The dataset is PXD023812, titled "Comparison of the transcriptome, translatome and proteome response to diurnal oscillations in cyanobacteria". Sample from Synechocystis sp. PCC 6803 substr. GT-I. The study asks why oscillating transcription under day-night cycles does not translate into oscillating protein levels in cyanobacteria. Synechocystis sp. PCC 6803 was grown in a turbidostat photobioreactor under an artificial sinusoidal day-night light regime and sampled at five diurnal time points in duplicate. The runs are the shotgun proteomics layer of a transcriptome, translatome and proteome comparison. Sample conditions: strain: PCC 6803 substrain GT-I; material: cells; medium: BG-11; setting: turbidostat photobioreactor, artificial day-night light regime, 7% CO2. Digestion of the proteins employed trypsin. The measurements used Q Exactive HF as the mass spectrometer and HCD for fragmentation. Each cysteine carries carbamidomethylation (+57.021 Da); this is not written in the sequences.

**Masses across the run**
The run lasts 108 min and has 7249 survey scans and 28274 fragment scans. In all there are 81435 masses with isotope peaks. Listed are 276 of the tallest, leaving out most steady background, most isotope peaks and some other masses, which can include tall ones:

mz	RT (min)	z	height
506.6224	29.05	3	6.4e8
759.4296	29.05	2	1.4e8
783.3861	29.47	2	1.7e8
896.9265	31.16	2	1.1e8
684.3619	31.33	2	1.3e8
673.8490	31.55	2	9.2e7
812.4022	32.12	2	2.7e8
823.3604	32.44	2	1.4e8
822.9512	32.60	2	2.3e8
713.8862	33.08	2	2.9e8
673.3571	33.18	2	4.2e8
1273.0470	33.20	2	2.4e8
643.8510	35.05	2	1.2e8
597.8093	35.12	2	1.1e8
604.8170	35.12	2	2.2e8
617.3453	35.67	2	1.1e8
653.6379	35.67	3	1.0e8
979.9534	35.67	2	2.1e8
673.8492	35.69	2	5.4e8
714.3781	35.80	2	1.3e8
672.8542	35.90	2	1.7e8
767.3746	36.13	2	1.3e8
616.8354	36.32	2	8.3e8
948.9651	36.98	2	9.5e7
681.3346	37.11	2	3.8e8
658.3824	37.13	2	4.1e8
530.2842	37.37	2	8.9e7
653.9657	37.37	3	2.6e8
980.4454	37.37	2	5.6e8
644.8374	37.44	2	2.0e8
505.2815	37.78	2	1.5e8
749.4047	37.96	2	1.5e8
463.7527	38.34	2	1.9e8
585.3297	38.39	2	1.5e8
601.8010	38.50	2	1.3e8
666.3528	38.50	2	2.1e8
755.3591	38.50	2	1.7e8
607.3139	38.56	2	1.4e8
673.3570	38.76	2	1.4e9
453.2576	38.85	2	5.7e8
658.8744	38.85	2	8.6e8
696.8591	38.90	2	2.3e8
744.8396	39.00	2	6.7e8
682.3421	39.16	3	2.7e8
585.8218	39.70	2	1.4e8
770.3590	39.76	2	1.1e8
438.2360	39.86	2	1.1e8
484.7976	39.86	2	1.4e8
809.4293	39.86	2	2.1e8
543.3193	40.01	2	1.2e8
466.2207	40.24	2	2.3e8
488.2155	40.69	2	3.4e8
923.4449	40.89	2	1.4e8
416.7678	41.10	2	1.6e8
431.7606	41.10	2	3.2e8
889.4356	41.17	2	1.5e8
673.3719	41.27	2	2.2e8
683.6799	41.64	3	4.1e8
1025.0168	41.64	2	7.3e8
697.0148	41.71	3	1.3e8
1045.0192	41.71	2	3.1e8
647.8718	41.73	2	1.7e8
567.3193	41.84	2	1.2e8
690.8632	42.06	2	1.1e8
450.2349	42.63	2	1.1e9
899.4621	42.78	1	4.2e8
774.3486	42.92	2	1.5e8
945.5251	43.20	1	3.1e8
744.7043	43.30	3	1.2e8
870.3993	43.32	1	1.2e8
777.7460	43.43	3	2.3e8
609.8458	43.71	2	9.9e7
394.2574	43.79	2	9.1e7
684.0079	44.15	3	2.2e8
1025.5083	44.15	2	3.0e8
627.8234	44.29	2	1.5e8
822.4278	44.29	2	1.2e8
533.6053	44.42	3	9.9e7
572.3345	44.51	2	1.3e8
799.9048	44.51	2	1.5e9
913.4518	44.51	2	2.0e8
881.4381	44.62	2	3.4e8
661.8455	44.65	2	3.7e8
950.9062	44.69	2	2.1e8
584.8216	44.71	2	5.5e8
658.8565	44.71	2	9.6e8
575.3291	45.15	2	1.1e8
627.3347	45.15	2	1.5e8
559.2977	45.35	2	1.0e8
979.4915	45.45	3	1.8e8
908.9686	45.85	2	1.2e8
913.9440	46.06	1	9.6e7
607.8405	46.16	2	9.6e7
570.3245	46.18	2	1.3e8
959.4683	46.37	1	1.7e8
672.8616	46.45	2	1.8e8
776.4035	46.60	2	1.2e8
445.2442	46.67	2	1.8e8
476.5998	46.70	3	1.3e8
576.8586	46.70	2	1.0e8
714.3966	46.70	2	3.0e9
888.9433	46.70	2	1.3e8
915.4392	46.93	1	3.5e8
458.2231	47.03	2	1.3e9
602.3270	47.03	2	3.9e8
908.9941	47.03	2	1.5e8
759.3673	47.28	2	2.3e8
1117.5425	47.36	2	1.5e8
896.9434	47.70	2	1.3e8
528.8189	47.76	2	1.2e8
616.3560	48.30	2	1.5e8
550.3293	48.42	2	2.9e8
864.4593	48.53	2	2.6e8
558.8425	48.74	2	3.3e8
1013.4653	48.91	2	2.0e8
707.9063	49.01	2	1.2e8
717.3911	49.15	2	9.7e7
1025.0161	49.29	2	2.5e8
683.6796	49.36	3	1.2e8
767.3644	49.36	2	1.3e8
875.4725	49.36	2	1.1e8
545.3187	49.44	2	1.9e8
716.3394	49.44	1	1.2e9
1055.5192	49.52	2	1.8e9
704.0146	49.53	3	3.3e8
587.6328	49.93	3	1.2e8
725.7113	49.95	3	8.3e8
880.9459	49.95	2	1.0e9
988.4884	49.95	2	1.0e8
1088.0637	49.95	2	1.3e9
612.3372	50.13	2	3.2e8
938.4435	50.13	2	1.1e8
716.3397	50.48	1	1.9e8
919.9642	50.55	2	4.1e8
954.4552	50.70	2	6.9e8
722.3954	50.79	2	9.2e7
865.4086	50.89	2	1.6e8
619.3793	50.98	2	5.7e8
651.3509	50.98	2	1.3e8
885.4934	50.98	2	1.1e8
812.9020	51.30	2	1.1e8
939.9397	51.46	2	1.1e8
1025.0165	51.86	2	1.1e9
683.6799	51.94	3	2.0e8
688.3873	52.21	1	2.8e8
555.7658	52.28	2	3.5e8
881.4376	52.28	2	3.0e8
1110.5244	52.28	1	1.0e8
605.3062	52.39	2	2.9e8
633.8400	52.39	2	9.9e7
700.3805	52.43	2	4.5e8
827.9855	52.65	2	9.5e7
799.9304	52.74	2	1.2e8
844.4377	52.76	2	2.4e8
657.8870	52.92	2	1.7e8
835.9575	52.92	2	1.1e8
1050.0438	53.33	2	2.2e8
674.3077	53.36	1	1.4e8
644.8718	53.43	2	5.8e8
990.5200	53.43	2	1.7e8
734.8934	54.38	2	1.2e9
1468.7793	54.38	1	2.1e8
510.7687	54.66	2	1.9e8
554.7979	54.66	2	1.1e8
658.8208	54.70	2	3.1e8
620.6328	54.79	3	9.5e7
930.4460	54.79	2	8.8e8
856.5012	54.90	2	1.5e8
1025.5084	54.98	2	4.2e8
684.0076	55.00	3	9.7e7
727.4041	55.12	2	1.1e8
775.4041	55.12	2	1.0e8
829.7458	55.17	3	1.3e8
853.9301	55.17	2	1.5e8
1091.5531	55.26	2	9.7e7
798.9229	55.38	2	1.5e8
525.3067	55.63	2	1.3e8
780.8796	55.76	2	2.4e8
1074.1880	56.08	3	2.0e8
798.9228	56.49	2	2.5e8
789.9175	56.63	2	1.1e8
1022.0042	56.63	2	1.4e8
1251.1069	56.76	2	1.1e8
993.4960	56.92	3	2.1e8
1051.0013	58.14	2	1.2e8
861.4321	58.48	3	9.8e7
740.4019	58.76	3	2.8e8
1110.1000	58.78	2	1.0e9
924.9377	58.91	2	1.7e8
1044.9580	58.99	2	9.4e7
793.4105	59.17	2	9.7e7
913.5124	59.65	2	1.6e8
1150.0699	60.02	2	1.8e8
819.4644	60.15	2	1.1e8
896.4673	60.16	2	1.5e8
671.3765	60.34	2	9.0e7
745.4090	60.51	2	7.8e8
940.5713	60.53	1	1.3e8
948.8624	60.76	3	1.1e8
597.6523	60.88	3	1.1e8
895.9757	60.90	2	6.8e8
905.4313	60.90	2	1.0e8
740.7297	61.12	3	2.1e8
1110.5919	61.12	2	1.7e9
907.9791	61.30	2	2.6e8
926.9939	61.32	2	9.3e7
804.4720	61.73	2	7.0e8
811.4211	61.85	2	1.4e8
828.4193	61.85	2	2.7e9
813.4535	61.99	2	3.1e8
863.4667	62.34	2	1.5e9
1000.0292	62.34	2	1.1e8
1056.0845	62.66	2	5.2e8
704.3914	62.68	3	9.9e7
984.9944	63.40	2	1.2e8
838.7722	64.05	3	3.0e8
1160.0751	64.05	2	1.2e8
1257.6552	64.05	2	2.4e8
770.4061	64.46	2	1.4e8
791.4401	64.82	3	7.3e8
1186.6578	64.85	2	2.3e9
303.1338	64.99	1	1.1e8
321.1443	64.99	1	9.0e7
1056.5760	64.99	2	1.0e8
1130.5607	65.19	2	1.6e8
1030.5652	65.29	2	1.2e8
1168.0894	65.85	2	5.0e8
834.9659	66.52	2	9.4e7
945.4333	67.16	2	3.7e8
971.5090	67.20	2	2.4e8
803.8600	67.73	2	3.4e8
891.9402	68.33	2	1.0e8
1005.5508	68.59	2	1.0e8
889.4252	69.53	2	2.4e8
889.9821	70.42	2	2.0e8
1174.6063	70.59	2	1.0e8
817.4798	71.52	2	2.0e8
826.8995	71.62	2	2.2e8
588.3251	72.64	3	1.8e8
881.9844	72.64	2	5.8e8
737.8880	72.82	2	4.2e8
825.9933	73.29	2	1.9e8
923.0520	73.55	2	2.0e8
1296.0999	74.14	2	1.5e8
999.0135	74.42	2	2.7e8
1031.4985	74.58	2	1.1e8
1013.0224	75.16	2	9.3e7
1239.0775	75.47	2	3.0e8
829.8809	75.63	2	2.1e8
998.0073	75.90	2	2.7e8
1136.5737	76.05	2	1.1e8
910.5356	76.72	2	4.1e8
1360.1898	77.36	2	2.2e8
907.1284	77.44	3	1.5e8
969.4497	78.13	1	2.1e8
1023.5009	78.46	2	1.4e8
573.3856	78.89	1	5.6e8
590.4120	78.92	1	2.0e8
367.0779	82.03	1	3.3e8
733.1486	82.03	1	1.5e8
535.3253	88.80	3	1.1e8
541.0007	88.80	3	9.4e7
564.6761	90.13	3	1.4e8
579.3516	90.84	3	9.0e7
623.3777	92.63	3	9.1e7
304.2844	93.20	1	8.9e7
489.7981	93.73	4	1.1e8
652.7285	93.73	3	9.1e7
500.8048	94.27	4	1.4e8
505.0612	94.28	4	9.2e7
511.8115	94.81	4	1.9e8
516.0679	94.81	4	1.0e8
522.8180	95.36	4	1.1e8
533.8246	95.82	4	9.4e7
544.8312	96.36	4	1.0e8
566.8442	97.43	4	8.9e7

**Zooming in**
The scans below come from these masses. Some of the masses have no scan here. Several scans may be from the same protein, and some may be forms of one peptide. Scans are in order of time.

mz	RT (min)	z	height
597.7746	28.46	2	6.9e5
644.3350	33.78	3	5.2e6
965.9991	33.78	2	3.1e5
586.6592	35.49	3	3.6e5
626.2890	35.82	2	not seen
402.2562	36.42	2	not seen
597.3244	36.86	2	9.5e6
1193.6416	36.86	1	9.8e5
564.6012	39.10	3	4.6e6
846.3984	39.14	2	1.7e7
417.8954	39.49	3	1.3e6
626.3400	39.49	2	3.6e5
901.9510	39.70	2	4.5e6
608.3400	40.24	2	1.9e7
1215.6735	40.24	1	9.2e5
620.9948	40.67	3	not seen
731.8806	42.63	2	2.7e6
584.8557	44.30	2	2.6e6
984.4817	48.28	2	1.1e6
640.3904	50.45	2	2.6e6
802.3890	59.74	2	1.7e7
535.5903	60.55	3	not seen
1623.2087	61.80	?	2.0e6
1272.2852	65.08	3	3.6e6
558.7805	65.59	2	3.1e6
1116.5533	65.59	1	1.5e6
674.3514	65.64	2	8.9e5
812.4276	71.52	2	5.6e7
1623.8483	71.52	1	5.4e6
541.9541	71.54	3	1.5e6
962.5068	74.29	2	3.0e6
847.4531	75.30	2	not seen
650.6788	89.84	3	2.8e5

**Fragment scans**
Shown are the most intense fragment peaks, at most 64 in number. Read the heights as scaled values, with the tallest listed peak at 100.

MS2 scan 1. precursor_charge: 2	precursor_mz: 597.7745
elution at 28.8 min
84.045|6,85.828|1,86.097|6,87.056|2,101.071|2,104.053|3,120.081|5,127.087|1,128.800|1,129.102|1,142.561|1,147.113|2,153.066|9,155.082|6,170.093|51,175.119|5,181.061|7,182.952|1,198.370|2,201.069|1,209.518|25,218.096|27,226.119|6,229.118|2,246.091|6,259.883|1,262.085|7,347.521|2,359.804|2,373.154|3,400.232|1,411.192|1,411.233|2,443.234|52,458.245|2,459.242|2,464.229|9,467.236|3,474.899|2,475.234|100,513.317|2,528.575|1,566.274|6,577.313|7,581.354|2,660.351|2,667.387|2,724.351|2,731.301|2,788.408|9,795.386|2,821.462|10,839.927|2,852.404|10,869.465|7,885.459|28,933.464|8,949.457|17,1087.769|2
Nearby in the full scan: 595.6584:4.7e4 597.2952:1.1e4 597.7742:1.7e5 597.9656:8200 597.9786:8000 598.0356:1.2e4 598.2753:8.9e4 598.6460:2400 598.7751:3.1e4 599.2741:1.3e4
Annotation: y1 (175.119); y4 (464.229); y5 (577.313); y6 (724.351); y7 (795.386); y8 (852.404); y9 (949.457); y9++ (475.234); b2 (246.091); y4-CH4SO (400.232); y5-CH4SO (513.317); y6-CH4SO (660.351); y8-CH4SO (788.408); y9-CH4SO (885.459); y9-CH4SO++ (443.234); a1 (87.056); a2 (218.096); internal-PG-CO (127.087); internal-PG (155.082); internal-PGA (226.119); internal-PGAM(ox) (373.154); imm. L/I (86.097); imm. M (104.053)
Proposed peptides: {"NMPGAM(ox)IAM(ox)AR": "99%"}
Source protein: Dihydroxy-acid dehydratase (ilvD, P74689)

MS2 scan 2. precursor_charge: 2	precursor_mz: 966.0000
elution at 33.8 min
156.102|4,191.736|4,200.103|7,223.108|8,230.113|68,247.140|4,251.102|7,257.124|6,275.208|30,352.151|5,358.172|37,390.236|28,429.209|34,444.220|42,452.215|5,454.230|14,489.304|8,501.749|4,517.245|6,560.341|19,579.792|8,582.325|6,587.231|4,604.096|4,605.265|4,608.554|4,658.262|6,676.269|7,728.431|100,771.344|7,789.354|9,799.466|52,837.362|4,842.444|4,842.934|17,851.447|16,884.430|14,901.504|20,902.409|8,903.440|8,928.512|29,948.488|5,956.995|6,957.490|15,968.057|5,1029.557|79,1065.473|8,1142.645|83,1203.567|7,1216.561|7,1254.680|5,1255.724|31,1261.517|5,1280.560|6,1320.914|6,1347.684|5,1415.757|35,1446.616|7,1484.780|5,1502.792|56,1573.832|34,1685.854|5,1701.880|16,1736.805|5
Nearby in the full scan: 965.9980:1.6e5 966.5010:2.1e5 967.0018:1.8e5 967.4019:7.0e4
Annotation: y2 (275.208); y3 (390.236); y4 (489.304); y5 (560.341); y7 (728.431); y8 (799.466); y9 (928.512); y10 (1029.557); y11 (1142.645); y12 (1255.724); y13 (1415.757); y14 (1502.792); y15 (1573.832); y16 (1701.880); y16++ (851.447); b2 (230.113); b3 (358.172); b4 (429.209); b6 (676.269); b7 (789.354); b11 (1203.567); y14-H2O (1484.780); y16-H2O++ (842.444); y16-NH3++ (842.934); b6-H2O (658.262); b7-H2O (771.344); b8-H2O (884.430); precursor-H2O++ (956.995); precursor-NH3++ (957.490); internal-QA (200.103); internal-QQ (257.124); internal-PAAVD (454.230); internal-PAAVDK (582.325)
Proposed peptides: {"TQQASCLLTEAPAAVDKK": "99%"}
Source protein: Aspartate--tRNA(Asp/Asn) ligase (aspS, P73851)
Likely co-fragmented peptide: SYTADDGSAVEM(ox)VM(ox)PGDR, charge 2, m/z 966.90; its peaks: b2 (251.102); b3 (352.151); y4 (444.220); y7 (837.362); y9 (1065.473); y12 (1280.560)

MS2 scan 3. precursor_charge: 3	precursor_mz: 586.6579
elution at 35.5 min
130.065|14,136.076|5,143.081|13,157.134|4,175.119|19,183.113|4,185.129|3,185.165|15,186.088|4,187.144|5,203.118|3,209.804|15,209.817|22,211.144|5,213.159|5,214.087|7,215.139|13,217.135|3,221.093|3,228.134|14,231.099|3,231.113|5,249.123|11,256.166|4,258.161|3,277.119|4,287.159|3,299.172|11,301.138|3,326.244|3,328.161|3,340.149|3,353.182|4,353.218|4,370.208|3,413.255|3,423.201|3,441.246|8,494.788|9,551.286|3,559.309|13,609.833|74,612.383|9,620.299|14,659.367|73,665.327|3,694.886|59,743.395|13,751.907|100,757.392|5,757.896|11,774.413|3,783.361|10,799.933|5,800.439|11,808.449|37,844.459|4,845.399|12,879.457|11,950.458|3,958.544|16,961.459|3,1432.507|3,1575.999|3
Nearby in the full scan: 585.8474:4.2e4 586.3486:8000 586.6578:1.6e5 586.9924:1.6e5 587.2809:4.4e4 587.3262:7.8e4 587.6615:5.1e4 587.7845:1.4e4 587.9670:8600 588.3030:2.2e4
Annotation: y1 (175.119); y5 (612.383); y7++ (413.255); y8++ (494.788); y9++ (559.309); y10++ (609.833); y11++ (659.367); y12++ (694.886); y13++ (751.907); y14++ (808.449); b2 (143.081); b3 (256.166); b4 (370.208); b5 (441.246); y13-NH3++ (743.395); y14-NH3++ (799.933); b4-NH3 (353.182); internal-AL-CO (157.134); internal-AL (185.129); internal-VI-CO (185.165); internal-NA (186.088); internal-VI (213.159); internal-YG (221.093); internal-LN (228.134); internal-TE (231.099); internal-ALN (299.172); imm. Y (136.076)
Proposed peptides: {"AALNAVTEYGRPQVIR": "99%"}
Source protein: Bifunctional protein PyrR (pyrR, Q55758)

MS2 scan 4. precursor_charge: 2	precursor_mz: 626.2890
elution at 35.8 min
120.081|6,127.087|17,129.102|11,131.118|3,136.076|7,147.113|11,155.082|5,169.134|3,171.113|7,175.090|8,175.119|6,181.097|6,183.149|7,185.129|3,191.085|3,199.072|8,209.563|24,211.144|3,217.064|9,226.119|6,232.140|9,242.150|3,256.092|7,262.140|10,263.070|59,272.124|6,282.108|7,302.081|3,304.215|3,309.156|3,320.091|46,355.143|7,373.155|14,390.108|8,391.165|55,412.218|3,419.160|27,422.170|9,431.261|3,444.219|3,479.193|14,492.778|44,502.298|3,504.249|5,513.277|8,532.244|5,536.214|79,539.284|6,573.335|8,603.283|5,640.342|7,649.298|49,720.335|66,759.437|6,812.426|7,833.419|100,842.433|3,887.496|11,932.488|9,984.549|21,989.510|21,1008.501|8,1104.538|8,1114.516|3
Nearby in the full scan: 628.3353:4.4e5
Annotation: y1 (147.113); y2 (262.140); y3 (422.170); y4 (479.193); y5 (536.214); y6 (649.298); y7 (720.335); y8 (833.419); y9 (932.488); y10 (989.510); y11 (1104.538); b2 (263.070); b3 (320.091); b4 (419.160); b5 (532.244); b6 (603.283); y1-H2O (129.102); b2-CH4SO (199.072); b3-CH4SO (256.092); b3-H2O (302.081); b6-CH4SO (539.284); a4 (391.165); a5 (504.249); internal-IG (171.113); internal-LA (185.129); internal-AIG (242.150); internal-DGV (272.124); internal-GGCD (390.108)
Proposed peptides: {"M(ox)DGVLAIGGCDK": "99%"}
Source protein: Dihydroxy-acid dehydratase (ilvD, P74689)

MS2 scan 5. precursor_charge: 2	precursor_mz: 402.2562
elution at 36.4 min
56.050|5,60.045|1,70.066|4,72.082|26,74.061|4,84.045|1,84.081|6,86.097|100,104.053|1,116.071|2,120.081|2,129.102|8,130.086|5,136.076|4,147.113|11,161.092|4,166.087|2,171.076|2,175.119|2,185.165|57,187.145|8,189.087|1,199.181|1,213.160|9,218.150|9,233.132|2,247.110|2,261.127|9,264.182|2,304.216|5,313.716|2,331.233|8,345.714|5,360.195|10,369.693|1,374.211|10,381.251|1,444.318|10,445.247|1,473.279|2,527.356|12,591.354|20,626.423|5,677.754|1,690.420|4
Annotation: y1 (147.113); y2 (218.150); y3 (331.233); y4 (444.318); y5 (591.354); y6 (690.420); y6++ (345.714); b2 (213.160); b3 (360.195); b4 (473.279); y1-H2O (129.102); y1-NH3 (130.086); y5-CH4SO (527.356); y6-CH4SO (626.423); y6-CH4SO++ (313.716); a2 (185.165); internal-M(ox)L-CO (233.132); internal-VM(ox) (247.110); internal-M(ox)L (261.127); internal-M(ox)LL (374.211); internal-M(ox)LLA (445.247); imm. V (72.082); imm. K-NH3 (84.081); imm. L/I (86.097); imm. M (104.053)
Proposed peptides: {"LVM(ox)LLAK": "99%"}
Source protein: Aspartate--tRNA(Asp/Asn) ligase (aspS, P73851)

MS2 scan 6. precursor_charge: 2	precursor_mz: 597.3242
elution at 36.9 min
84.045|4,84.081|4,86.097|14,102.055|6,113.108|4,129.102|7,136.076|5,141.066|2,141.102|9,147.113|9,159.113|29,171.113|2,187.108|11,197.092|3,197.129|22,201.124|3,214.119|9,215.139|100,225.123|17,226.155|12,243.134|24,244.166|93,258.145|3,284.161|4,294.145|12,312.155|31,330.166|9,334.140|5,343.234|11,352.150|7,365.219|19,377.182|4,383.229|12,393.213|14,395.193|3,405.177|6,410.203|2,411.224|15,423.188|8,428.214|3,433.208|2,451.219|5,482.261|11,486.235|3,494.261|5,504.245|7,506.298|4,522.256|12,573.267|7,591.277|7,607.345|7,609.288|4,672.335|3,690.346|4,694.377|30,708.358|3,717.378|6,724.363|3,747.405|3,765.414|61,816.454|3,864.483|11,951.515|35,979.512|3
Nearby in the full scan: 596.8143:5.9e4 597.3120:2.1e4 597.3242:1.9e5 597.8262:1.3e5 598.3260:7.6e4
Annotation: y1 (147.113); y2 (244.166); y3 (343.234); y4 (506.298); y5 (607.345); y6 (694.377); y7 (765.414); y8 (864.483); y9 (951.515); b2 (243.134); b3 (330.166); y1-H2O (129.102); y2-H2O (226.155); y7-H2O (747.405); b2-H2O (225.123); b3-H2O (312.155); b4-H2O (411.224); b5-H2O (482.261); a1 (102.055); a2 (215.139); internal-SV-CO (159.113); internal-VA (171.113); internal-SV (187.108); internal-VP (197.129); internal-LS (201.124); internal-SVA (258.145); internal-STY-H2O (334.140); internal-STY (352.150); internal-ASTY (423.188); internal-STYV (451.219); imm. E-H2O (84.045); imm. K-NH3 (84.081); imm. L/I (86.097); imm. Y (136.076)
Proposed peptides: {"ELSVASTYVPK": "99%"}
Source protein: Aspartate--tRNA(Asp/Asn) ligase (aspS, P73851)

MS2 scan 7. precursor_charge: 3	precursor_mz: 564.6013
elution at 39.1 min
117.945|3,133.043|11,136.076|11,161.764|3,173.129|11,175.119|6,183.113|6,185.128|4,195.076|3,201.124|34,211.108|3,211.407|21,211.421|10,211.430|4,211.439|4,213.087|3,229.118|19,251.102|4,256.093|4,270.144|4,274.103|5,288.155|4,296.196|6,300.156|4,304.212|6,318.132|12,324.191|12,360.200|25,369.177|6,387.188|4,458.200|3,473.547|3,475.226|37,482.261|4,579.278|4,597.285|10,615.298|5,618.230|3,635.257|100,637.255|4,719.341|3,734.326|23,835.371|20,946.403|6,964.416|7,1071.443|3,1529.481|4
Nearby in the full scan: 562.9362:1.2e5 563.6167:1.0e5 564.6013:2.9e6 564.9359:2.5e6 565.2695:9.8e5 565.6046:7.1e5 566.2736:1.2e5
Annotation: y1 (175.119); y3 (360.200); y4 (475.226); y5 (635.257); y5++ (318.132); y6 (734.326); y7 (835.371); y8 (964.416); b2 (229.118); b6 (615.298); y4-NH3 (458.200); y5-NH3 (618.230); y8-H2O (946.403); b2-H2O (211.108); b3-H2O (324.191); b6-H2O (597.285); a2 (201.124); internal-IA (185.128); internal-ADS-H2O (256.093); internal-ADS (274.103); internal-IAD (300.156); internal-IADS (387.188); imm. C(cam) (133.043)
Proposed peptides: {"EVIADSIETVCN(deam)GQR": "98%"}
Source protein: Dihydroxy-acid dehydratase (ilvD, P74689)

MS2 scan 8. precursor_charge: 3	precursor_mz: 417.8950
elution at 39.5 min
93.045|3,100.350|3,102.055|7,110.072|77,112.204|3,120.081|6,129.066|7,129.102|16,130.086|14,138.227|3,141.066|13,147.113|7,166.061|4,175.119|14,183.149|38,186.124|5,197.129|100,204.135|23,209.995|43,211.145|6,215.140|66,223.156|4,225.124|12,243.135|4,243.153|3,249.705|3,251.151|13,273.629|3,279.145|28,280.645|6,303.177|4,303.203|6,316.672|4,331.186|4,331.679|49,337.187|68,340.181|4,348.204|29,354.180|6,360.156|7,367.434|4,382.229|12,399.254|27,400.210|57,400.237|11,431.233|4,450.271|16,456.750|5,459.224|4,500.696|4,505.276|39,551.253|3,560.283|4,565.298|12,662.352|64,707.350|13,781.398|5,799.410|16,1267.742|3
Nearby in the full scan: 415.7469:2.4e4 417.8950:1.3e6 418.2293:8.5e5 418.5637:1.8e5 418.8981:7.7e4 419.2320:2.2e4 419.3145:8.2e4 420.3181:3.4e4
Annotation: y1 (147.113); y2 (204.135); y3 (303.203); y4 (450.271); y5 (565.298); y6 (662.352); y6++ (331.679); y7 (799.410); y7++ (400.210); y8++ (456.750); y9++ (505.276); y9+++ (337.187); b2 (243.135); y1-H2O (129.102); y1-NH3 (130.086); y2-H2O (186.124); y7-H2O (781.398); b2-H2O (225.124); a1 (102.055); a2 (215.140); internal-LP-CO (183.149); internal-LP (211.145); internal-IH-CO (223.156); internal-IH (251.151); internal-PIH (348.204); internal-PDF (360.156); internal-PDFV (459.224); internal-PIHPD (560.283); internal-PIHPDF (707.350); imm. H (110.072); imm. F (120.081)
Proposed peptides: {"ELPIHPDFVGK": "99%"}
Source protein: Bifunctional protein PyrR (pyrR, Q55758)

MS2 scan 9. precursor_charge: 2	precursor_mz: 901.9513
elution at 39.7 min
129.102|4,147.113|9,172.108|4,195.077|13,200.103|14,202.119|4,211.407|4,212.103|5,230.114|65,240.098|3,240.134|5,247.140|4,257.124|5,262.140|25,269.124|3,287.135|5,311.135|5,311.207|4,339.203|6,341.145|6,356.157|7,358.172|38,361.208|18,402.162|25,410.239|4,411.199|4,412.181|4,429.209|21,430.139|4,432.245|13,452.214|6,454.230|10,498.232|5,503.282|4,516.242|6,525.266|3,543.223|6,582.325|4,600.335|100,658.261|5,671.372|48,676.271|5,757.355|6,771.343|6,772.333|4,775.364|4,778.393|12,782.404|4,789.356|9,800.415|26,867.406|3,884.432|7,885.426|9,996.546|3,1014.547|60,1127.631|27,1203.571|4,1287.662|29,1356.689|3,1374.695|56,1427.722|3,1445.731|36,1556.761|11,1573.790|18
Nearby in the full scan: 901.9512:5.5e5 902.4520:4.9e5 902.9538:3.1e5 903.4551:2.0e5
Relative to scan 2, the neutral mass is about 128.10 Da lighter. Recurring here: scan 2's b2, b3, b4, b6, b7 and b11. Moved by the same mass: that scan's y2 to 147.113 (y1 here), y3 to 262.140 (y2 here), y4 to 361.208 (y3 here), y5 to 432.245 (y4 here), y7 to 600.335 (y6 here).
Annotation: y1 (147.113); y2 (262.140); y3 (361.208); y4 (432.245); y5 (503.282); y6 (600.335); y7 (671.372); y8 (800.415); y10 (1014.547); y11 (1127.631); y12 (1287.662); y13 (1374.695); y14 (1445.731); y15 (1573.790); b2 (230.114); b3 (358.172); b4 (429.209); b5 (516.242); b6 (676.271); b7 (789.356); b11 (1203.571); y1-H2O (129.102); y6-H2O (582.325); y8-H2O (782.404); y13-H2O (1356.689); y14-H2O (1427.722); y15-NH3 (1556.761); y15-H2O++ (778.393); b2-H2O (212.103); b3-NH3 (341.145); b4-H2O (411.199); b4-NH3 (412.181); b5-H2O (498.232); b6-H2O (658.261); b7-H2O (771.343); b7-NH3 (772.333); b8-H2O (884.432); a2 (202.119); internal-QA-CO (172.108); internal-QA (200.103); internal-APA (240.134); internal-QQ (257.124); internal-QAS-H2O (269.124); internal-QAS (287.135); internal-PAAV (339.203); internal-PAAVD (454.230)
Proposed peptides: {"TQQASCLLTEAPAAVDK": "99%"}
Source protein: Aspartate--tRNA(Asp/Asn) ligase (aspS, P73851)

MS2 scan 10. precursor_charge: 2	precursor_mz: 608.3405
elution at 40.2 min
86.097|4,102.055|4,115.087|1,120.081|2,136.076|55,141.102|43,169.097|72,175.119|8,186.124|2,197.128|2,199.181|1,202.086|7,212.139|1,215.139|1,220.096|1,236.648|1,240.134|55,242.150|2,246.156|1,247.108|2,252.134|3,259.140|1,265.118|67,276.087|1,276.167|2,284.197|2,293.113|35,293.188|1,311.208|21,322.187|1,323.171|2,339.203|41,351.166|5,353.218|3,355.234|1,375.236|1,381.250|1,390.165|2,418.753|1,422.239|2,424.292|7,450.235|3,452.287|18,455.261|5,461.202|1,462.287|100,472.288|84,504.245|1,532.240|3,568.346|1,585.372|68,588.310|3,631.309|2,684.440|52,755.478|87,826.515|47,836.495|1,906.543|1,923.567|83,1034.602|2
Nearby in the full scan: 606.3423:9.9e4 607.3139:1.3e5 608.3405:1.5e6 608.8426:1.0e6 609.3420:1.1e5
Annotation: y1 (175.119); y2 (276.167); y3 (375.236); y4 (472.288); y5 (585.372); y5++ (293.188); y6 (684.440); y7 (755.478); y8 (826.515); y9 (923.567); y9++ (462.287); b2 (293.113); b3 (390.165); b4 (461.202); b5 (532.240); b6 (631.309); y2-NH3 (259.140); y4-NH3 (455.261); y5-NH3 (568.346); y9-NH3 (906.543); y10-H2O (1034.602); a2 (265.118); a5 (504.245); internal-PA-CO (141.102); internal-PA (169.097); internal-PV (197.128); internal-PAA (240.134); internal-AAV (242.150); internal-AVL (284.197); internal-PAAV (339.203); internal-AAVL (355.234); internal-AVLP (381.250); internal-PAAVL (452.287); imm. L/I (86.097); imm. E (102.055); imm. Y (136.076)
Proposed peptides: {"YEPAAVLPVTR": "99%"}
Source protein: Ssl0242 protein (ssl0242, P74470)

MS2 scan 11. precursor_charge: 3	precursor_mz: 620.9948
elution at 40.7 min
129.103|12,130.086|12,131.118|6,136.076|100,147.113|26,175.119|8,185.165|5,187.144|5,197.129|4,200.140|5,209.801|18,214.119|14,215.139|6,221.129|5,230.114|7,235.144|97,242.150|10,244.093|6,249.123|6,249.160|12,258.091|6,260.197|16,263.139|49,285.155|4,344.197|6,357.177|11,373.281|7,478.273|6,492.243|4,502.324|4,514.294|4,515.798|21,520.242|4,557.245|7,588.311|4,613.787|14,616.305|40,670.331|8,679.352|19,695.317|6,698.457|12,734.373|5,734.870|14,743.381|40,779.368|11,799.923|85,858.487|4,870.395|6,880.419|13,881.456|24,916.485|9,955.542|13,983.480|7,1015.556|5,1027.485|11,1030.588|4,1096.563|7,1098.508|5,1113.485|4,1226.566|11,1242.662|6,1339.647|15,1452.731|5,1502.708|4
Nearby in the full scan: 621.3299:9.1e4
Annotation: y1 (147.113); y2 (260.197); y3 (373.281); y3++ (187.144); y4 (502.324); y9 (1030.588); y9++ (515.798); y11 (1242.662); y12++ (679.352); y13++ (743.381); y14++ (799.923); y15++ (881.456); b2 (263.139); y1-H2O (129.103); y1-NH3 (130.086); y13-H2O++ (734.373); y13-NH3++ (734.870); b8-H2O (870.395); b9-NH3 (1027.485); a2 (235.144); internal-LQ (242.150); internal-QD (244.093); internal-LQD (357.177); internal-YLQD (520.242); imm. Y (136.076)
Proposed peptides: {"VYLQDPDGRDTVELIK": "99%"}
Source protein: Bifunctional protein PyrR (pyrR, Q55758)
Likely co-fragmented peptide: VNAPCPVLLTR, charge 2, m/z 620.35; its peaks: y1 (175.119); b2 (214.119); b3 (285.155); y6 (698.457); y7 (858.487); y8 (955.542)

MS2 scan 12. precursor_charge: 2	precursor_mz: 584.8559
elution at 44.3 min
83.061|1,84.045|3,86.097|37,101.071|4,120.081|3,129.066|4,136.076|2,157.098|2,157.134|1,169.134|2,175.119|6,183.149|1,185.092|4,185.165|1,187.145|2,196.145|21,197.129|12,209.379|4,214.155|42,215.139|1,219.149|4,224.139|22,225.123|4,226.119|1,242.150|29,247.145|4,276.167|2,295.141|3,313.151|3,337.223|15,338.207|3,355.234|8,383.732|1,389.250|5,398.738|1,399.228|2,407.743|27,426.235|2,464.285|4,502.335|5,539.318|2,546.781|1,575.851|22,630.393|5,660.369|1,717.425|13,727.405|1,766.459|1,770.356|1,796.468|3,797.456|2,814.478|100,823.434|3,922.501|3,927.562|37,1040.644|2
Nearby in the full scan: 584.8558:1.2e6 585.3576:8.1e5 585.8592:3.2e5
Annotation: y1 (175.119); y2 (276.167); y3 (389.250); y4 (502.335); y5 (630.393); y6 (717.425); y7 (814.478); y7++ (407.743); y8 (927.562); y8++ (464.285); y9 (1040.644); b2 (242.150); b3 (355.234); b5 (539.318); y7-H2O (796.468); y7-NH3 (797.456); y7-H2O++ (398.738); y7-NH3++ (399.228); b2-H2O (224.139); b2-NH3 (225.123); b3-H2O (337.223); b3-NH3 (338.207); a1 (101.071); a2 (214.155); precursor-H2O++ (575.851); internal-PS-CO (157.098); internal-PS (185.092); internal-LT-CO (187.145); internal-LT-H2O (197.129); internal-LT (215.139); internal-PSQ-H2O (295.141); internal-PSQ (313.151); internal-LPSQ (426.235); imm. Q-NH3 (84.045); imm. L/I (86.097)
Proposed peptides: {"QILPSQILTR": "99%"}
Source protein: Dihydroxy-acid dehydratase (ilvD, P74689)

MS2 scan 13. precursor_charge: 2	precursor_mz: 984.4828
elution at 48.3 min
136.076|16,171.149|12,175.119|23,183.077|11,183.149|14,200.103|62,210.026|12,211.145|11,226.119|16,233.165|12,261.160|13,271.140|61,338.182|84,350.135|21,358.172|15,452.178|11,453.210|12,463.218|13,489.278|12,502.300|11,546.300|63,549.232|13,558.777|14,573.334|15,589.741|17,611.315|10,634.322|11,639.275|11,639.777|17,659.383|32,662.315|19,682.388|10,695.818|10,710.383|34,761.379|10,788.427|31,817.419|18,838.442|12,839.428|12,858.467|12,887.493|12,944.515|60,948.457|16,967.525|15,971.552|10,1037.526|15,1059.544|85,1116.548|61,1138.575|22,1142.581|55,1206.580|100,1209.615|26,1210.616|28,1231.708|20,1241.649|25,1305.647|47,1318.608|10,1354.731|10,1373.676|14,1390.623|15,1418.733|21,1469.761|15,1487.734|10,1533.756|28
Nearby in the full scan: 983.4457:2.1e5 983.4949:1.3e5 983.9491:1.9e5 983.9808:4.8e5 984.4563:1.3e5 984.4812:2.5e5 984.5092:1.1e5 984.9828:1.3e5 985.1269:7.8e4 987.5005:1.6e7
Annotation: y1 (175.119); y5 (489.278); y6 (546.300); y7 (659.383); y8 (788.427); y9 (887.493); y10 (944.515); y11 (1059.544); y12 (1206.580); y13 (1305.647); y14 (1418.733); y15 (1533.756); y18++ (948.457); b2 (200.103); b3 (271.140); b5 (549.232); b6 (662.315); b7 (761.379); y12-CH4SO (1142.581); y13-CH4SO (1241.649); y14-CH4SO (1354.731); y15-CH4SO (1469.761); b2-NH3 (183.077); a6 (634.322); internal-AYD (350.135); internal-AYDL (463.218); imm. Y (136.076)
Proposed peptides: {"AQAYDLVM(ox)N(deam)GVEIGGGSLR via the M+1 peak": "90%"}
Source protein: Aspartate--tRNA(Asp/Asn) ligase (aspS, P73851)

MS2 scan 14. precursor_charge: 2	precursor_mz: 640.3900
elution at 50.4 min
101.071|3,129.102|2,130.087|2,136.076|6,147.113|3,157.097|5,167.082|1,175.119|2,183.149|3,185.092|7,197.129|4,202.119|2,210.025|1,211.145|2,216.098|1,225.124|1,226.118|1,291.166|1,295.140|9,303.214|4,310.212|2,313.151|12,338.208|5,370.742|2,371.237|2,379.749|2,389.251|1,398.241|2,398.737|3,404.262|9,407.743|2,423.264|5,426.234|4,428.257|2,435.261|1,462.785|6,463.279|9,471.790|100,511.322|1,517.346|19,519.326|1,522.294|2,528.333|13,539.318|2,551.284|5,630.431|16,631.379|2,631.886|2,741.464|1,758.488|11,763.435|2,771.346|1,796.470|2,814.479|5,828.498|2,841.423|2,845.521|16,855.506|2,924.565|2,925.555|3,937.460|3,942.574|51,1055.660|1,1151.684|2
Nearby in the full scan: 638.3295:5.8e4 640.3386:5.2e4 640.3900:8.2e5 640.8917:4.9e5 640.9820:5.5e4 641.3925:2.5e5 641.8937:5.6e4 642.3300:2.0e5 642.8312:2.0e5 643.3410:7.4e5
Annotation: y1 (147.113); y2 (303.214); y3 (404.262); y4 (517.346); y5 (630.431); y6 (758.488); y6++ (379.749); y7 (845.521); y7++ (423.264); y8 (942.574); y8++ (471.790); y9 (1055.660); y9++ (528.333); b2 (225.124); b3 (338.208); b4 (435.261); b5 (522.294); b7 (763.435); y1-H2O (129.102); y1-NH3 (130.087); y6-NH3 (741.464); y6-H2O++ (370.742); y6-NH3++ (371.237); y7-NH3 (828.498); y8-H2O (924.565); y8-NH3 (925.555); y8-H2O++ (462.785); y8-NH3++ (463.279); y9-H2O++ (519.326); a2 (197.129); a3 (310.212); precursor-H2O++ (631.379); internal-PS-CO (157.097); internal-PS-H2O (167.082); internal-LP-CO (183.149); internal-PS (185.092); internal-LP (211.145); internal-SQ (216.098); internal-PSQ-H2O (295.140); internal-PSQ (313.151); internal-LPSQ (426.234); internal-PSQIL (539.318); imm. Q (101.071); precursor-H2O++ isotope (631.886)
Proposed peptides: {"(pyro)-QILPSQILTRK": "99%"}
Source protein: Dihydroxy-acid dehydratase (ilvD, P74689)

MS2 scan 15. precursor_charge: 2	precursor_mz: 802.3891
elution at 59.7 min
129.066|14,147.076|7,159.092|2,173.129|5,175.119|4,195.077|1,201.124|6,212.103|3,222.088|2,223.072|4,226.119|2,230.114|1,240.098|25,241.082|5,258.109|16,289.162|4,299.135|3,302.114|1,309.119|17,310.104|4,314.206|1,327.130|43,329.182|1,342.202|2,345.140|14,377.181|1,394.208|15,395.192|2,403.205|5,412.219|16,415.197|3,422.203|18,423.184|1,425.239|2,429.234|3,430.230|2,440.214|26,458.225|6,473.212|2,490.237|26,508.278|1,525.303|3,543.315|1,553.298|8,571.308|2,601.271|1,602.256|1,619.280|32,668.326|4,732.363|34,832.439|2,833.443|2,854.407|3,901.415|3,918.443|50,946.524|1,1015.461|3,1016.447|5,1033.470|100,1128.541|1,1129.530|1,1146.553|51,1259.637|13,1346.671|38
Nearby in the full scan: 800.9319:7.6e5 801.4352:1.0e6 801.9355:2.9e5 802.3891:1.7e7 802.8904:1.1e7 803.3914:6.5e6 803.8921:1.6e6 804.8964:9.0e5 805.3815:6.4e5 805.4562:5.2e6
Annotation: y1 (175.119); y2 (289.162); y3 (403.205); y4 (490.237); y5 (619.280); y6 (732.363); y7 (918.443); y8 (1033.470); y9 (1146.553); y10 (1259.637); y11 (1346.671); b2 (258.109); b3 (345.140); b4 (458.225); b5 (571.308); y4-NH3 (473.212); y5-H2O (601.271); y5-NH3 (602.256); y7-NH3 (901.415); y8-H2O (1015.461); y8-NH3 (1016.447); y9-H2O (1128.541); y9-NH3 (1129.530); b2-H2O (240.098); b2-NH3 (241.082); b3-H2O (327.130); b4-H2O (440.214); b5-H2O (553.298); b6-H2O (668.326); b7-H2O (854.407); a2 (230.114); a4 (430.230); a5 (543.315); internal-SL-CO (173.129); internal-SL (201.124); internal-DW (302.114); internal-SLI (314.206); internal-QSL (329.182); internal-LID (342.202); internal-IDW (415.197); internal-SLID (429.234); imm. W (159.092)
Proposed peptides: {"EQSLIDWLESNNR": "99%"}
Source protein: Ssl0242 protein (ssl0242, P74470)

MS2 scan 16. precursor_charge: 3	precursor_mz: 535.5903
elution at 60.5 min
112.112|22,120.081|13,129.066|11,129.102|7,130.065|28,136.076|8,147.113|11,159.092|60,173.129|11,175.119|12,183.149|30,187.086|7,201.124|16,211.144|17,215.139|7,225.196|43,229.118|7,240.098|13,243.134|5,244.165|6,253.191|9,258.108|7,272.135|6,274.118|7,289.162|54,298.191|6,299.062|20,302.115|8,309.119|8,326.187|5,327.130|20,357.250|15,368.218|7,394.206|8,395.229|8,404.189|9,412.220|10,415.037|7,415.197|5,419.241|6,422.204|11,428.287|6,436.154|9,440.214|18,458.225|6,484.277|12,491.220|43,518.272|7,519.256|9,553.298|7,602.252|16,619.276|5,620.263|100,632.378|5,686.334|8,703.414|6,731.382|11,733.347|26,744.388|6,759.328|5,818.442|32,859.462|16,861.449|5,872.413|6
Compared with scan 15, this peptide measures about 0.99 Da heavier. The peaks in common include scan 15's b2, b4, y1 and y2. Moved by the same mass: that scan's y3 to 404.189, y4 to 491.220, y5 to 620.263, y6 to 733.347.
Annotation: y1 (175.119); y2 (289.162); y3 (404.189); y4 (491.220); y5 (620.263); y6 (733.347); b2 (258.108); b4 (458.225); b6 (686.334); b7 (872.413); y2-NH3 (272.135); y5-H2O (602.252); b2-H2O (240.098); b3-H2O (327.130); b4-H2O (440.214); b5-H2O (553.298); internal-SL-CO (173.129); internal-SL (201.124); internal-LE-CO (215.139); internal-ID (229.118); internal-LE (243.134); internal-DW-CO (274.118); internal-DW (302.115); internal-IDW (415.197); imm. W (159.092)
Proposed peptides: {"EQSLIDWLESN(deam)NR": "99%"}
Source protein: Ssl0242 protein (ssl0242, P74470)

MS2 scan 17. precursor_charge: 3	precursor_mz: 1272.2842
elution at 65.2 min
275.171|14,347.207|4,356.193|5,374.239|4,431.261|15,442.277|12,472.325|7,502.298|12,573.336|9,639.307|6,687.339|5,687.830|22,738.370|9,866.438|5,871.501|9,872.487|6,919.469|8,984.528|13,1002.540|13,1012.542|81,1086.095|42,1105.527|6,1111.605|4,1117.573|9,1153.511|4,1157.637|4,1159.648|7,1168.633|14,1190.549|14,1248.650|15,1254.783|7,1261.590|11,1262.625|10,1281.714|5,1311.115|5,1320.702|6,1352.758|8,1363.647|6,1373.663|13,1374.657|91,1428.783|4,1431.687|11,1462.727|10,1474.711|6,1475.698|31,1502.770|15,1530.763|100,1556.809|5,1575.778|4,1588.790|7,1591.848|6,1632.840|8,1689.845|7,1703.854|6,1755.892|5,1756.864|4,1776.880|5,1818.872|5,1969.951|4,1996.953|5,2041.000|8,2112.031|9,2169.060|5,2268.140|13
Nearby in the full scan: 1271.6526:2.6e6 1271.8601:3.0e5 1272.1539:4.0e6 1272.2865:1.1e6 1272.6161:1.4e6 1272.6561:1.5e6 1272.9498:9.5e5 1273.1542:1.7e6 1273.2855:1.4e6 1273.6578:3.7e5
Annotation: y4 (472.325); y8 (871.501); y9 (1002.540); y10 (1117.573); y11++ (639.307); y12 (1374.657); y12++ (687.830); y13 (1475.698); y14 (1588.790); y15 (1689.845); y16 (1776.880); y18 (1996.953); b11 (1153.511); b13 (1363.647); b14 (1462.727); b16 (1632.840); b17 (1703.854); b18 (1818.872); y9-H2O (984.528); b22-NH3++ (1105.527)
Proposed peptides: {"AVGFGDDDFTKPIVGIAN(deam)GYSTITPCN(deam)MGINDLALR": "75%", "AVGFGDDDFTKPIVGIANGYSTITPCN(deam)MGINDLALR via the M+1 peak": "15%"}
A deamidated peptide is hard to tell from a heavier isotope of the unmodified one.
Source protein: Dihydroxy-acid dehydratase (ilvD, P74689)

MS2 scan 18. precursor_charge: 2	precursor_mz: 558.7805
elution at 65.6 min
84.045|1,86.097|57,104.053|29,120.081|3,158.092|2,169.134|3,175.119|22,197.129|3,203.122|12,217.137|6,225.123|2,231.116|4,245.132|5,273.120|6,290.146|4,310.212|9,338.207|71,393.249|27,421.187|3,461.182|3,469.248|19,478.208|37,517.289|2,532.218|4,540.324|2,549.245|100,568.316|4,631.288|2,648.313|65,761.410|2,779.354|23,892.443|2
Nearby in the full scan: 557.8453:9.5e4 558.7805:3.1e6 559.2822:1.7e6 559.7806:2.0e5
Annotation: y1 (175.119); y2 (290.146); y3 (421.187); y4 (478.208); y5 (549.245); y6 (648.313); y7 (779.354); y8 (892.443); b2 (225.123); b3 (338.207); b4 (469.248); b5 (568.316); y1-NH3 (158.092); y2-NH3 (273.120); y4-NH3 (461.182); y5-NH3 (532.218); y6-NH3 (631.288); a1 (84.045); a2 (197.129); a3 (310.212); a5 (540.324); internal-MV-CO (203.122); internal-LM-CO (217.137); internal-MV (231.116); internal-LM (245.132); imm. L/I (86.097); imm. M (104.053)
Proposed peptides: {"(pyro)-QLLMVAGMDR": "99%"}
Source protein: Aspartate--tRNA(Asp/Asn) ligase (aspS, P73851)

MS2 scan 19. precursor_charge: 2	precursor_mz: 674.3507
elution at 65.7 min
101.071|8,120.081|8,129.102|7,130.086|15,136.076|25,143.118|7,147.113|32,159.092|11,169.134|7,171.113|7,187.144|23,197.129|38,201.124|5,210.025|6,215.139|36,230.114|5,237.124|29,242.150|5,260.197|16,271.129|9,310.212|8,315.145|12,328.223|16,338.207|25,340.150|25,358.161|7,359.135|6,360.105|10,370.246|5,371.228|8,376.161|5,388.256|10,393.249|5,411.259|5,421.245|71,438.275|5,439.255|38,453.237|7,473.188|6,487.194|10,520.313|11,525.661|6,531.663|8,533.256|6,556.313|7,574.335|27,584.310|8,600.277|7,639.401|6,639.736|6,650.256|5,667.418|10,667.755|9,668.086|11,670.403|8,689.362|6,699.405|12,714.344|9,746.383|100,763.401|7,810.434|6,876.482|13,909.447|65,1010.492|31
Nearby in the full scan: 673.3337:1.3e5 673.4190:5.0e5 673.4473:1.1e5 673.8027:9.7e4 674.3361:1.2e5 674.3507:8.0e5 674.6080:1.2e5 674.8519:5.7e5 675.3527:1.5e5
Annotation: y1 (147.113); y2 (260.197); y3 (388.256); y4 (574.335); y5 (689.362); y6 (746.383); y7 (909.447); y8 (1010.492); b3 (338.207); b4 (439.255); y1-H2O (129.102); y1-NH3 (130.086); y3-H2O (370.246); y3-NH3 (371.228); b4-H2O (421.245); b5-H2O (584.310); a2 (197.129); a3 (310.212); a4 (411.259); internal-LT-CO (187.144); internal-LT (215.139); internal-QI (242.150); internal-WQ (315.145); internal-ILT (328.223); internal-GDW (359.135); internal-GDWQ (487.194); imm. Q (101.071); imm. Y (136.076); imm. W (159.092)
Proposed peptides: {"(pyro)-QILTYGDWQIK": "99%"}
Source protein: Squalene-hopene-cyclase (shc, P73914)

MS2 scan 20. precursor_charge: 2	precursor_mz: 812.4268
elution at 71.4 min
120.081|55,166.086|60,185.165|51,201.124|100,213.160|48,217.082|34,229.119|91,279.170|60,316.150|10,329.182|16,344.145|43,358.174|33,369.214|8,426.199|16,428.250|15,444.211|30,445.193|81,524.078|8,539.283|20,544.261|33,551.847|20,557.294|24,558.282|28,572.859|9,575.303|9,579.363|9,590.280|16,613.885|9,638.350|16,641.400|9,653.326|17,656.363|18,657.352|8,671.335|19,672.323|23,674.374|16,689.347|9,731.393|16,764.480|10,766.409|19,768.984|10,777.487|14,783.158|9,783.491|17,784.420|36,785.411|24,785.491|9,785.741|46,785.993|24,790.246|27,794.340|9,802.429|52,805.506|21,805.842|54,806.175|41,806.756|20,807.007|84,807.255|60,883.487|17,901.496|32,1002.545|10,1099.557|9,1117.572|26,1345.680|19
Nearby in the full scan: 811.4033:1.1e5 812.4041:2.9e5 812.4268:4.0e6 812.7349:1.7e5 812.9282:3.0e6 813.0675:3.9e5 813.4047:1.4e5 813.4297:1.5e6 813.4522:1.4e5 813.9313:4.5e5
Annotation: y1 (166.086); y2 (279.170); b2 (213.160); b7 (674.374); b8 (731.393); b9 (802.429); b10 (901.496); b11 (1002.545); b12 (1117.572); b14 (1345.680); b4-H2O (369.214); b7-H2O (656.363); b9-H2O (784.420); b10-H2O (883.487); b12-H2O (1099.557); a2 (185.165); internal-VTD (316.150); internal-SLGA (329.182); internal-DID (344.145); internal-TDID (445.193); imm. F (120.081)
Proposed peptides: {"LVSSSSLGAVTDIDLF": "99%"}
Source protein: Dihydroxy-acid dehydratase (ilvD, P74689)

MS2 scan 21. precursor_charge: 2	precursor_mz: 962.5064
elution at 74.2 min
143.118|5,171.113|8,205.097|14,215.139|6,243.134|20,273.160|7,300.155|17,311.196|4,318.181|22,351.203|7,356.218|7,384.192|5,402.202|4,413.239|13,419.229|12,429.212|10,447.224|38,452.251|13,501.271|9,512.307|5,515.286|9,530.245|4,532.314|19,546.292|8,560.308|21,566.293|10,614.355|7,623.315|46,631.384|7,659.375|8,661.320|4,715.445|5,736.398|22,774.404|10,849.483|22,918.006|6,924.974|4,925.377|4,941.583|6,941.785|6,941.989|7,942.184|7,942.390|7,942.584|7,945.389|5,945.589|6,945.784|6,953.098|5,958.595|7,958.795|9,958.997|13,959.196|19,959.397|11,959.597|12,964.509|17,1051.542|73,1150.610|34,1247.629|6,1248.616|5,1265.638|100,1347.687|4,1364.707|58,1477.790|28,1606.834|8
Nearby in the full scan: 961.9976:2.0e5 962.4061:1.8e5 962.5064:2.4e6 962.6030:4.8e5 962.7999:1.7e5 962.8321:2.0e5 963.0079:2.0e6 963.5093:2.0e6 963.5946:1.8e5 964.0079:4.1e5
Annotation: y3 (351.203); y4 (452.251); y5 (566.293); y6 (623.315); y7 (736.398); y8 (849.483); y9 (964.509); y10 (1051.542); y11 (1150.610); y12 (1265.638); y13 (1364.707); y14 (1477.790); y15 (1606.834); b2 (205.097); b3 (318.181); b4 (447.224); b5 (560.308); b6 (659.375); b7 (774.404); y12-H2O (1247.629); y12-NH3 (1248.616); y13-NH3 (1347.687); b4-H2O (429.212); a4 (419.229); a5 (532.314); a6 (631.384); internal-GL-CO (143.118); internal-GL (171.113); internal-LE-CO (215.139); internal-LE (243.134); internal-GLE (300.155); internal-LEL (356.218); internal-GLEL (413.239)
Proposed peptides: {"FGLELVDVSDLLGNTGFK": "99%"}
Source protein: Aspartate--tRNA(Asp/Asn) ligase (aspS, P73851)

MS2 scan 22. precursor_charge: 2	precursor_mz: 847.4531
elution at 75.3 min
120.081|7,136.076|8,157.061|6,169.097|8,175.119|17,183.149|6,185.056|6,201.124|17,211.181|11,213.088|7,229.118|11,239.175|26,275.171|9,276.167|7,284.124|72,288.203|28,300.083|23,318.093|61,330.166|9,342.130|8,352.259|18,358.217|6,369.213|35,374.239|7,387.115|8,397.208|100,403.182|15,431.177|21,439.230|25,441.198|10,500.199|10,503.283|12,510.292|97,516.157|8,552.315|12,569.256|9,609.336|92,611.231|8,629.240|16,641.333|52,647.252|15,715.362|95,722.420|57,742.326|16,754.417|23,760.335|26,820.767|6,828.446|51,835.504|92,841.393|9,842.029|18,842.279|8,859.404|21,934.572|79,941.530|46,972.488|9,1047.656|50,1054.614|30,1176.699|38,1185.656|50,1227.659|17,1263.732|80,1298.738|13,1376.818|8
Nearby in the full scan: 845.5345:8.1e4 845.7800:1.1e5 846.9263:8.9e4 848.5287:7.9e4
Annotation: y1 (175.119); y2 (276.167); y3 (439.230); y4 (552.315); y5 (609.336); y6 (722.420); y7 (835.504); y8 (934.572); y9 (1047.656); y10 (1176.699); y11 (1263.732); y12 (1376.818); b3 (318.093); b4 (431.177); b6 (647.252); b7 (760.335); b8 (859.404); b9 (972.488); b2-H2O (185.056); b3-H2O (300.083); b5-H2O (500.199); b6-H2O (629.240); b7-H2O (742.326); b8-H2O (841.393); a4 (403.182); internal-LS (201.124); internal-DL (229.118); internal-LSE (330.166); imm. Y (136.076)
Proposed peptides: {"N(deam)SDLSELVLLGIYTR": "99%"}
Source protein: Bifunctional protein PyrR (pyrR, Q55758)

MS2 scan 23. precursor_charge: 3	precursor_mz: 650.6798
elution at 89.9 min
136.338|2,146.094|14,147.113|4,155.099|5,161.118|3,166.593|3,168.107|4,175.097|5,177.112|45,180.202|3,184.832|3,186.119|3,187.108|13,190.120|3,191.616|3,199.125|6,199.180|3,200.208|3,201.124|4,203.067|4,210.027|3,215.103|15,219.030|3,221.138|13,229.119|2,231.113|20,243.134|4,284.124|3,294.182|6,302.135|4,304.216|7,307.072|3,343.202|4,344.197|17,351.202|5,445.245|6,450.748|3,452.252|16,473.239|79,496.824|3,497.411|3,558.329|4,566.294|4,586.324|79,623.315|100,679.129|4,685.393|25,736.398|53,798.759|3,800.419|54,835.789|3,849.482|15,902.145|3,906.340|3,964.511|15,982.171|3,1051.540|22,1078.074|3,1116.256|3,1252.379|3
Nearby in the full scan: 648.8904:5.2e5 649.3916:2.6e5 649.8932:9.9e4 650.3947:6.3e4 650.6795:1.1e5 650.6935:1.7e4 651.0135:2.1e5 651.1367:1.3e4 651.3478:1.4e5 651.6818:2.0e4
Against scan 21, this peptide measures about 26.02 Da heavier. Recurring here: that scan's y3, y4, y5, y6, y7, y8, y9 and y10. Moved by the same mass: scan 21's b2 to 231.113, b3 to 344.197, b4 to 473.239, b5 to 586.324, b6 to 685.393.
Annotation: y1 (147.113); y2 (294.182); y3 (351.202); y4 (452.252); y5 (566.294); y6 (623.315); y7 (736.398); y8 (849.482); y9 (964.511); y10 (1051.540); b2 (231.113); b3 (344.197); b4 (473.239); b5 (586.324); b6 (685.393); b7 (800.419); a4 (445.245); a5 (558.329); internal-VS (187.108); internal-DL-CO (201.124); internal-SD (203.067); internal-VD (215.103); internal-DL (229.119); internal-LE (243.134); internal-DVS-H2O (284.124); internal-DVS (302.135)
Proposed peptides: {"(+26)-FGLELVDVSDLLGNTGFK": "90%"}
Source protein: Aspartate--tRNA(Asp/Asn) ligase (aspS, P73851)

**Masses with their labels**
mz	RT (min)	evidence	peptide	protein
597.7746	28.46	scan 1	NMPGAM(ox)IAM(ox)AR	ilvD
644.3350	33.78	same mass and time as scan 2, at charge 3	TQQASCLLTEAPAAVDKK	aspS
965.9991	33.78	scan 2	TQQASCLLTEAPAAVDKK	aspS
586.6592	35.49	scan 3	AALNAVTEYGRPQVIR	pyrR
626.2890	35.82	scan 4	M(ox)DGVLAIGGCDK	ilvD
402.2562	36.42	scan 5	LVM(ox)LLAK	aspS
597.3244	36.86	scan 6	ELSVASTYVPK	aspS
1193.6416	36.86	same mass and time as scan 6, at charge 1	ELSVASTYVPK	aspS
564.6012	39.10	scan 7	EVIADSIETVCN(deam)GQR	ilvD
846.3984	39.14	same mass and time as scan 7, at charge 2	EVIADSIETVCN(deam)GQR	ilvD
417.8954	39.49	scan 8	ELPIHPDFVGK	pyrR
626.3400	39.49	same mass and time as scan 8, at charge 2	ELPIHPDFVGK	pyrR
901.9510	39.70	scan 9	TQQASCLLTEAPAAVDK	aspS
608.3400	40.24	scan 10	YEPAAVLPVTR	Ssl0242 protein (P74470)
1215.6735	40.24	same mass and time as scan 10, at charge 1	YEPAAVLPVTR	Ssl0242 protein (P74470)
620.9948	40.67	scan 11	VYLQDPDGRDTVELIK	pyrR
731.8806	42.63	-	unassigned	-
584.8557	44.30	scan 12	QILPSQILTR	ilvD
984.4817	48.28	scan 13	AQAYDLVM(ox)N(deam)GVEIGGGSLR via the M+1 peak	aspS
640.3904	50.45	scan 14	(pyro)-QILPSQILTRK	ilvD
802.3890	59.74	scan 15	EQSLIDWLESNNR	Ssl0242 protein (P74470)
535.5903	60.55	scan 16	EQSLIDWLESN(deam)NR	Ssl0242 protein (P74470)
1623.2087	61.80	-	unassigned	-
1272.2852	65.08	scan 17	AVGFGDDDFTKPIVGIAN(deam)GYSTITPCN(deam)MGINDLALR (uncertain)	ilvD
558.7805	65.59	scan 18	(pyro)-QLLMVAGMDR	aspS
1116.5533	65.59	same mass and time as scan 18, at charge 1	(pyro)-QLLMVAGMDR	aspS
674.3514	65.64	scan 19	(pyro)-QILTYGDWQIK	shc
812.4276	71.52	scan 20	LVSSSSLGAVTDIDLF	ilvD
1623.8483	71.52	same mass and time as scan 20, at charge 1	LVSSSSLGAVTDIDLF	ilvD
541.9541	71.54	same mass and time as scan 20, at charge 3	LVSSSSLGAVTDIDLF	ilvD
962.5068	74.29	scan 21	FGLELVDVSDLLGNTGFK	aspS
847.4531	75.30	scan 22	N(deam)SDLSELVLLGIYTR	pyrR
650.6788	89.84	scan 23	(+26)-FGLELVDVSDLLGNTGFK	aspS

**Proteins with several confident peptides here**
- Scans 1, 4, 7, 12, 14, 17 and 20: 7 peptides of Dihydroxy-acid dehydratase (ilvD, P74689). These scans cover residues 25-60, 99-136, 246-256 and 546-561 of its 561 residues.
- Scans 2, 5, 6, 9, 13, 18, 21 and 23: 7 peptides of Aspartate--tRNA(Asp/Asn) ligase (aspS, P73851). These scans cover residues 206-215, 296-313, 477-495, 544-550, 563-580 and 584-594 of its 599 residues.
- Scans 3, 8, 11 and 22: 4 peptides of Bifunctional protein PyrR (pyrR, Q55758). These scans cover residues 29-43, 114-129, 140-150 and 162-177 of its 178 residues.
- Scans 10, 15 and 16: 2 peptides of Ssl0242 protein (ssl0242, P74470). These scans cover residues 12-35 of its 78 residues.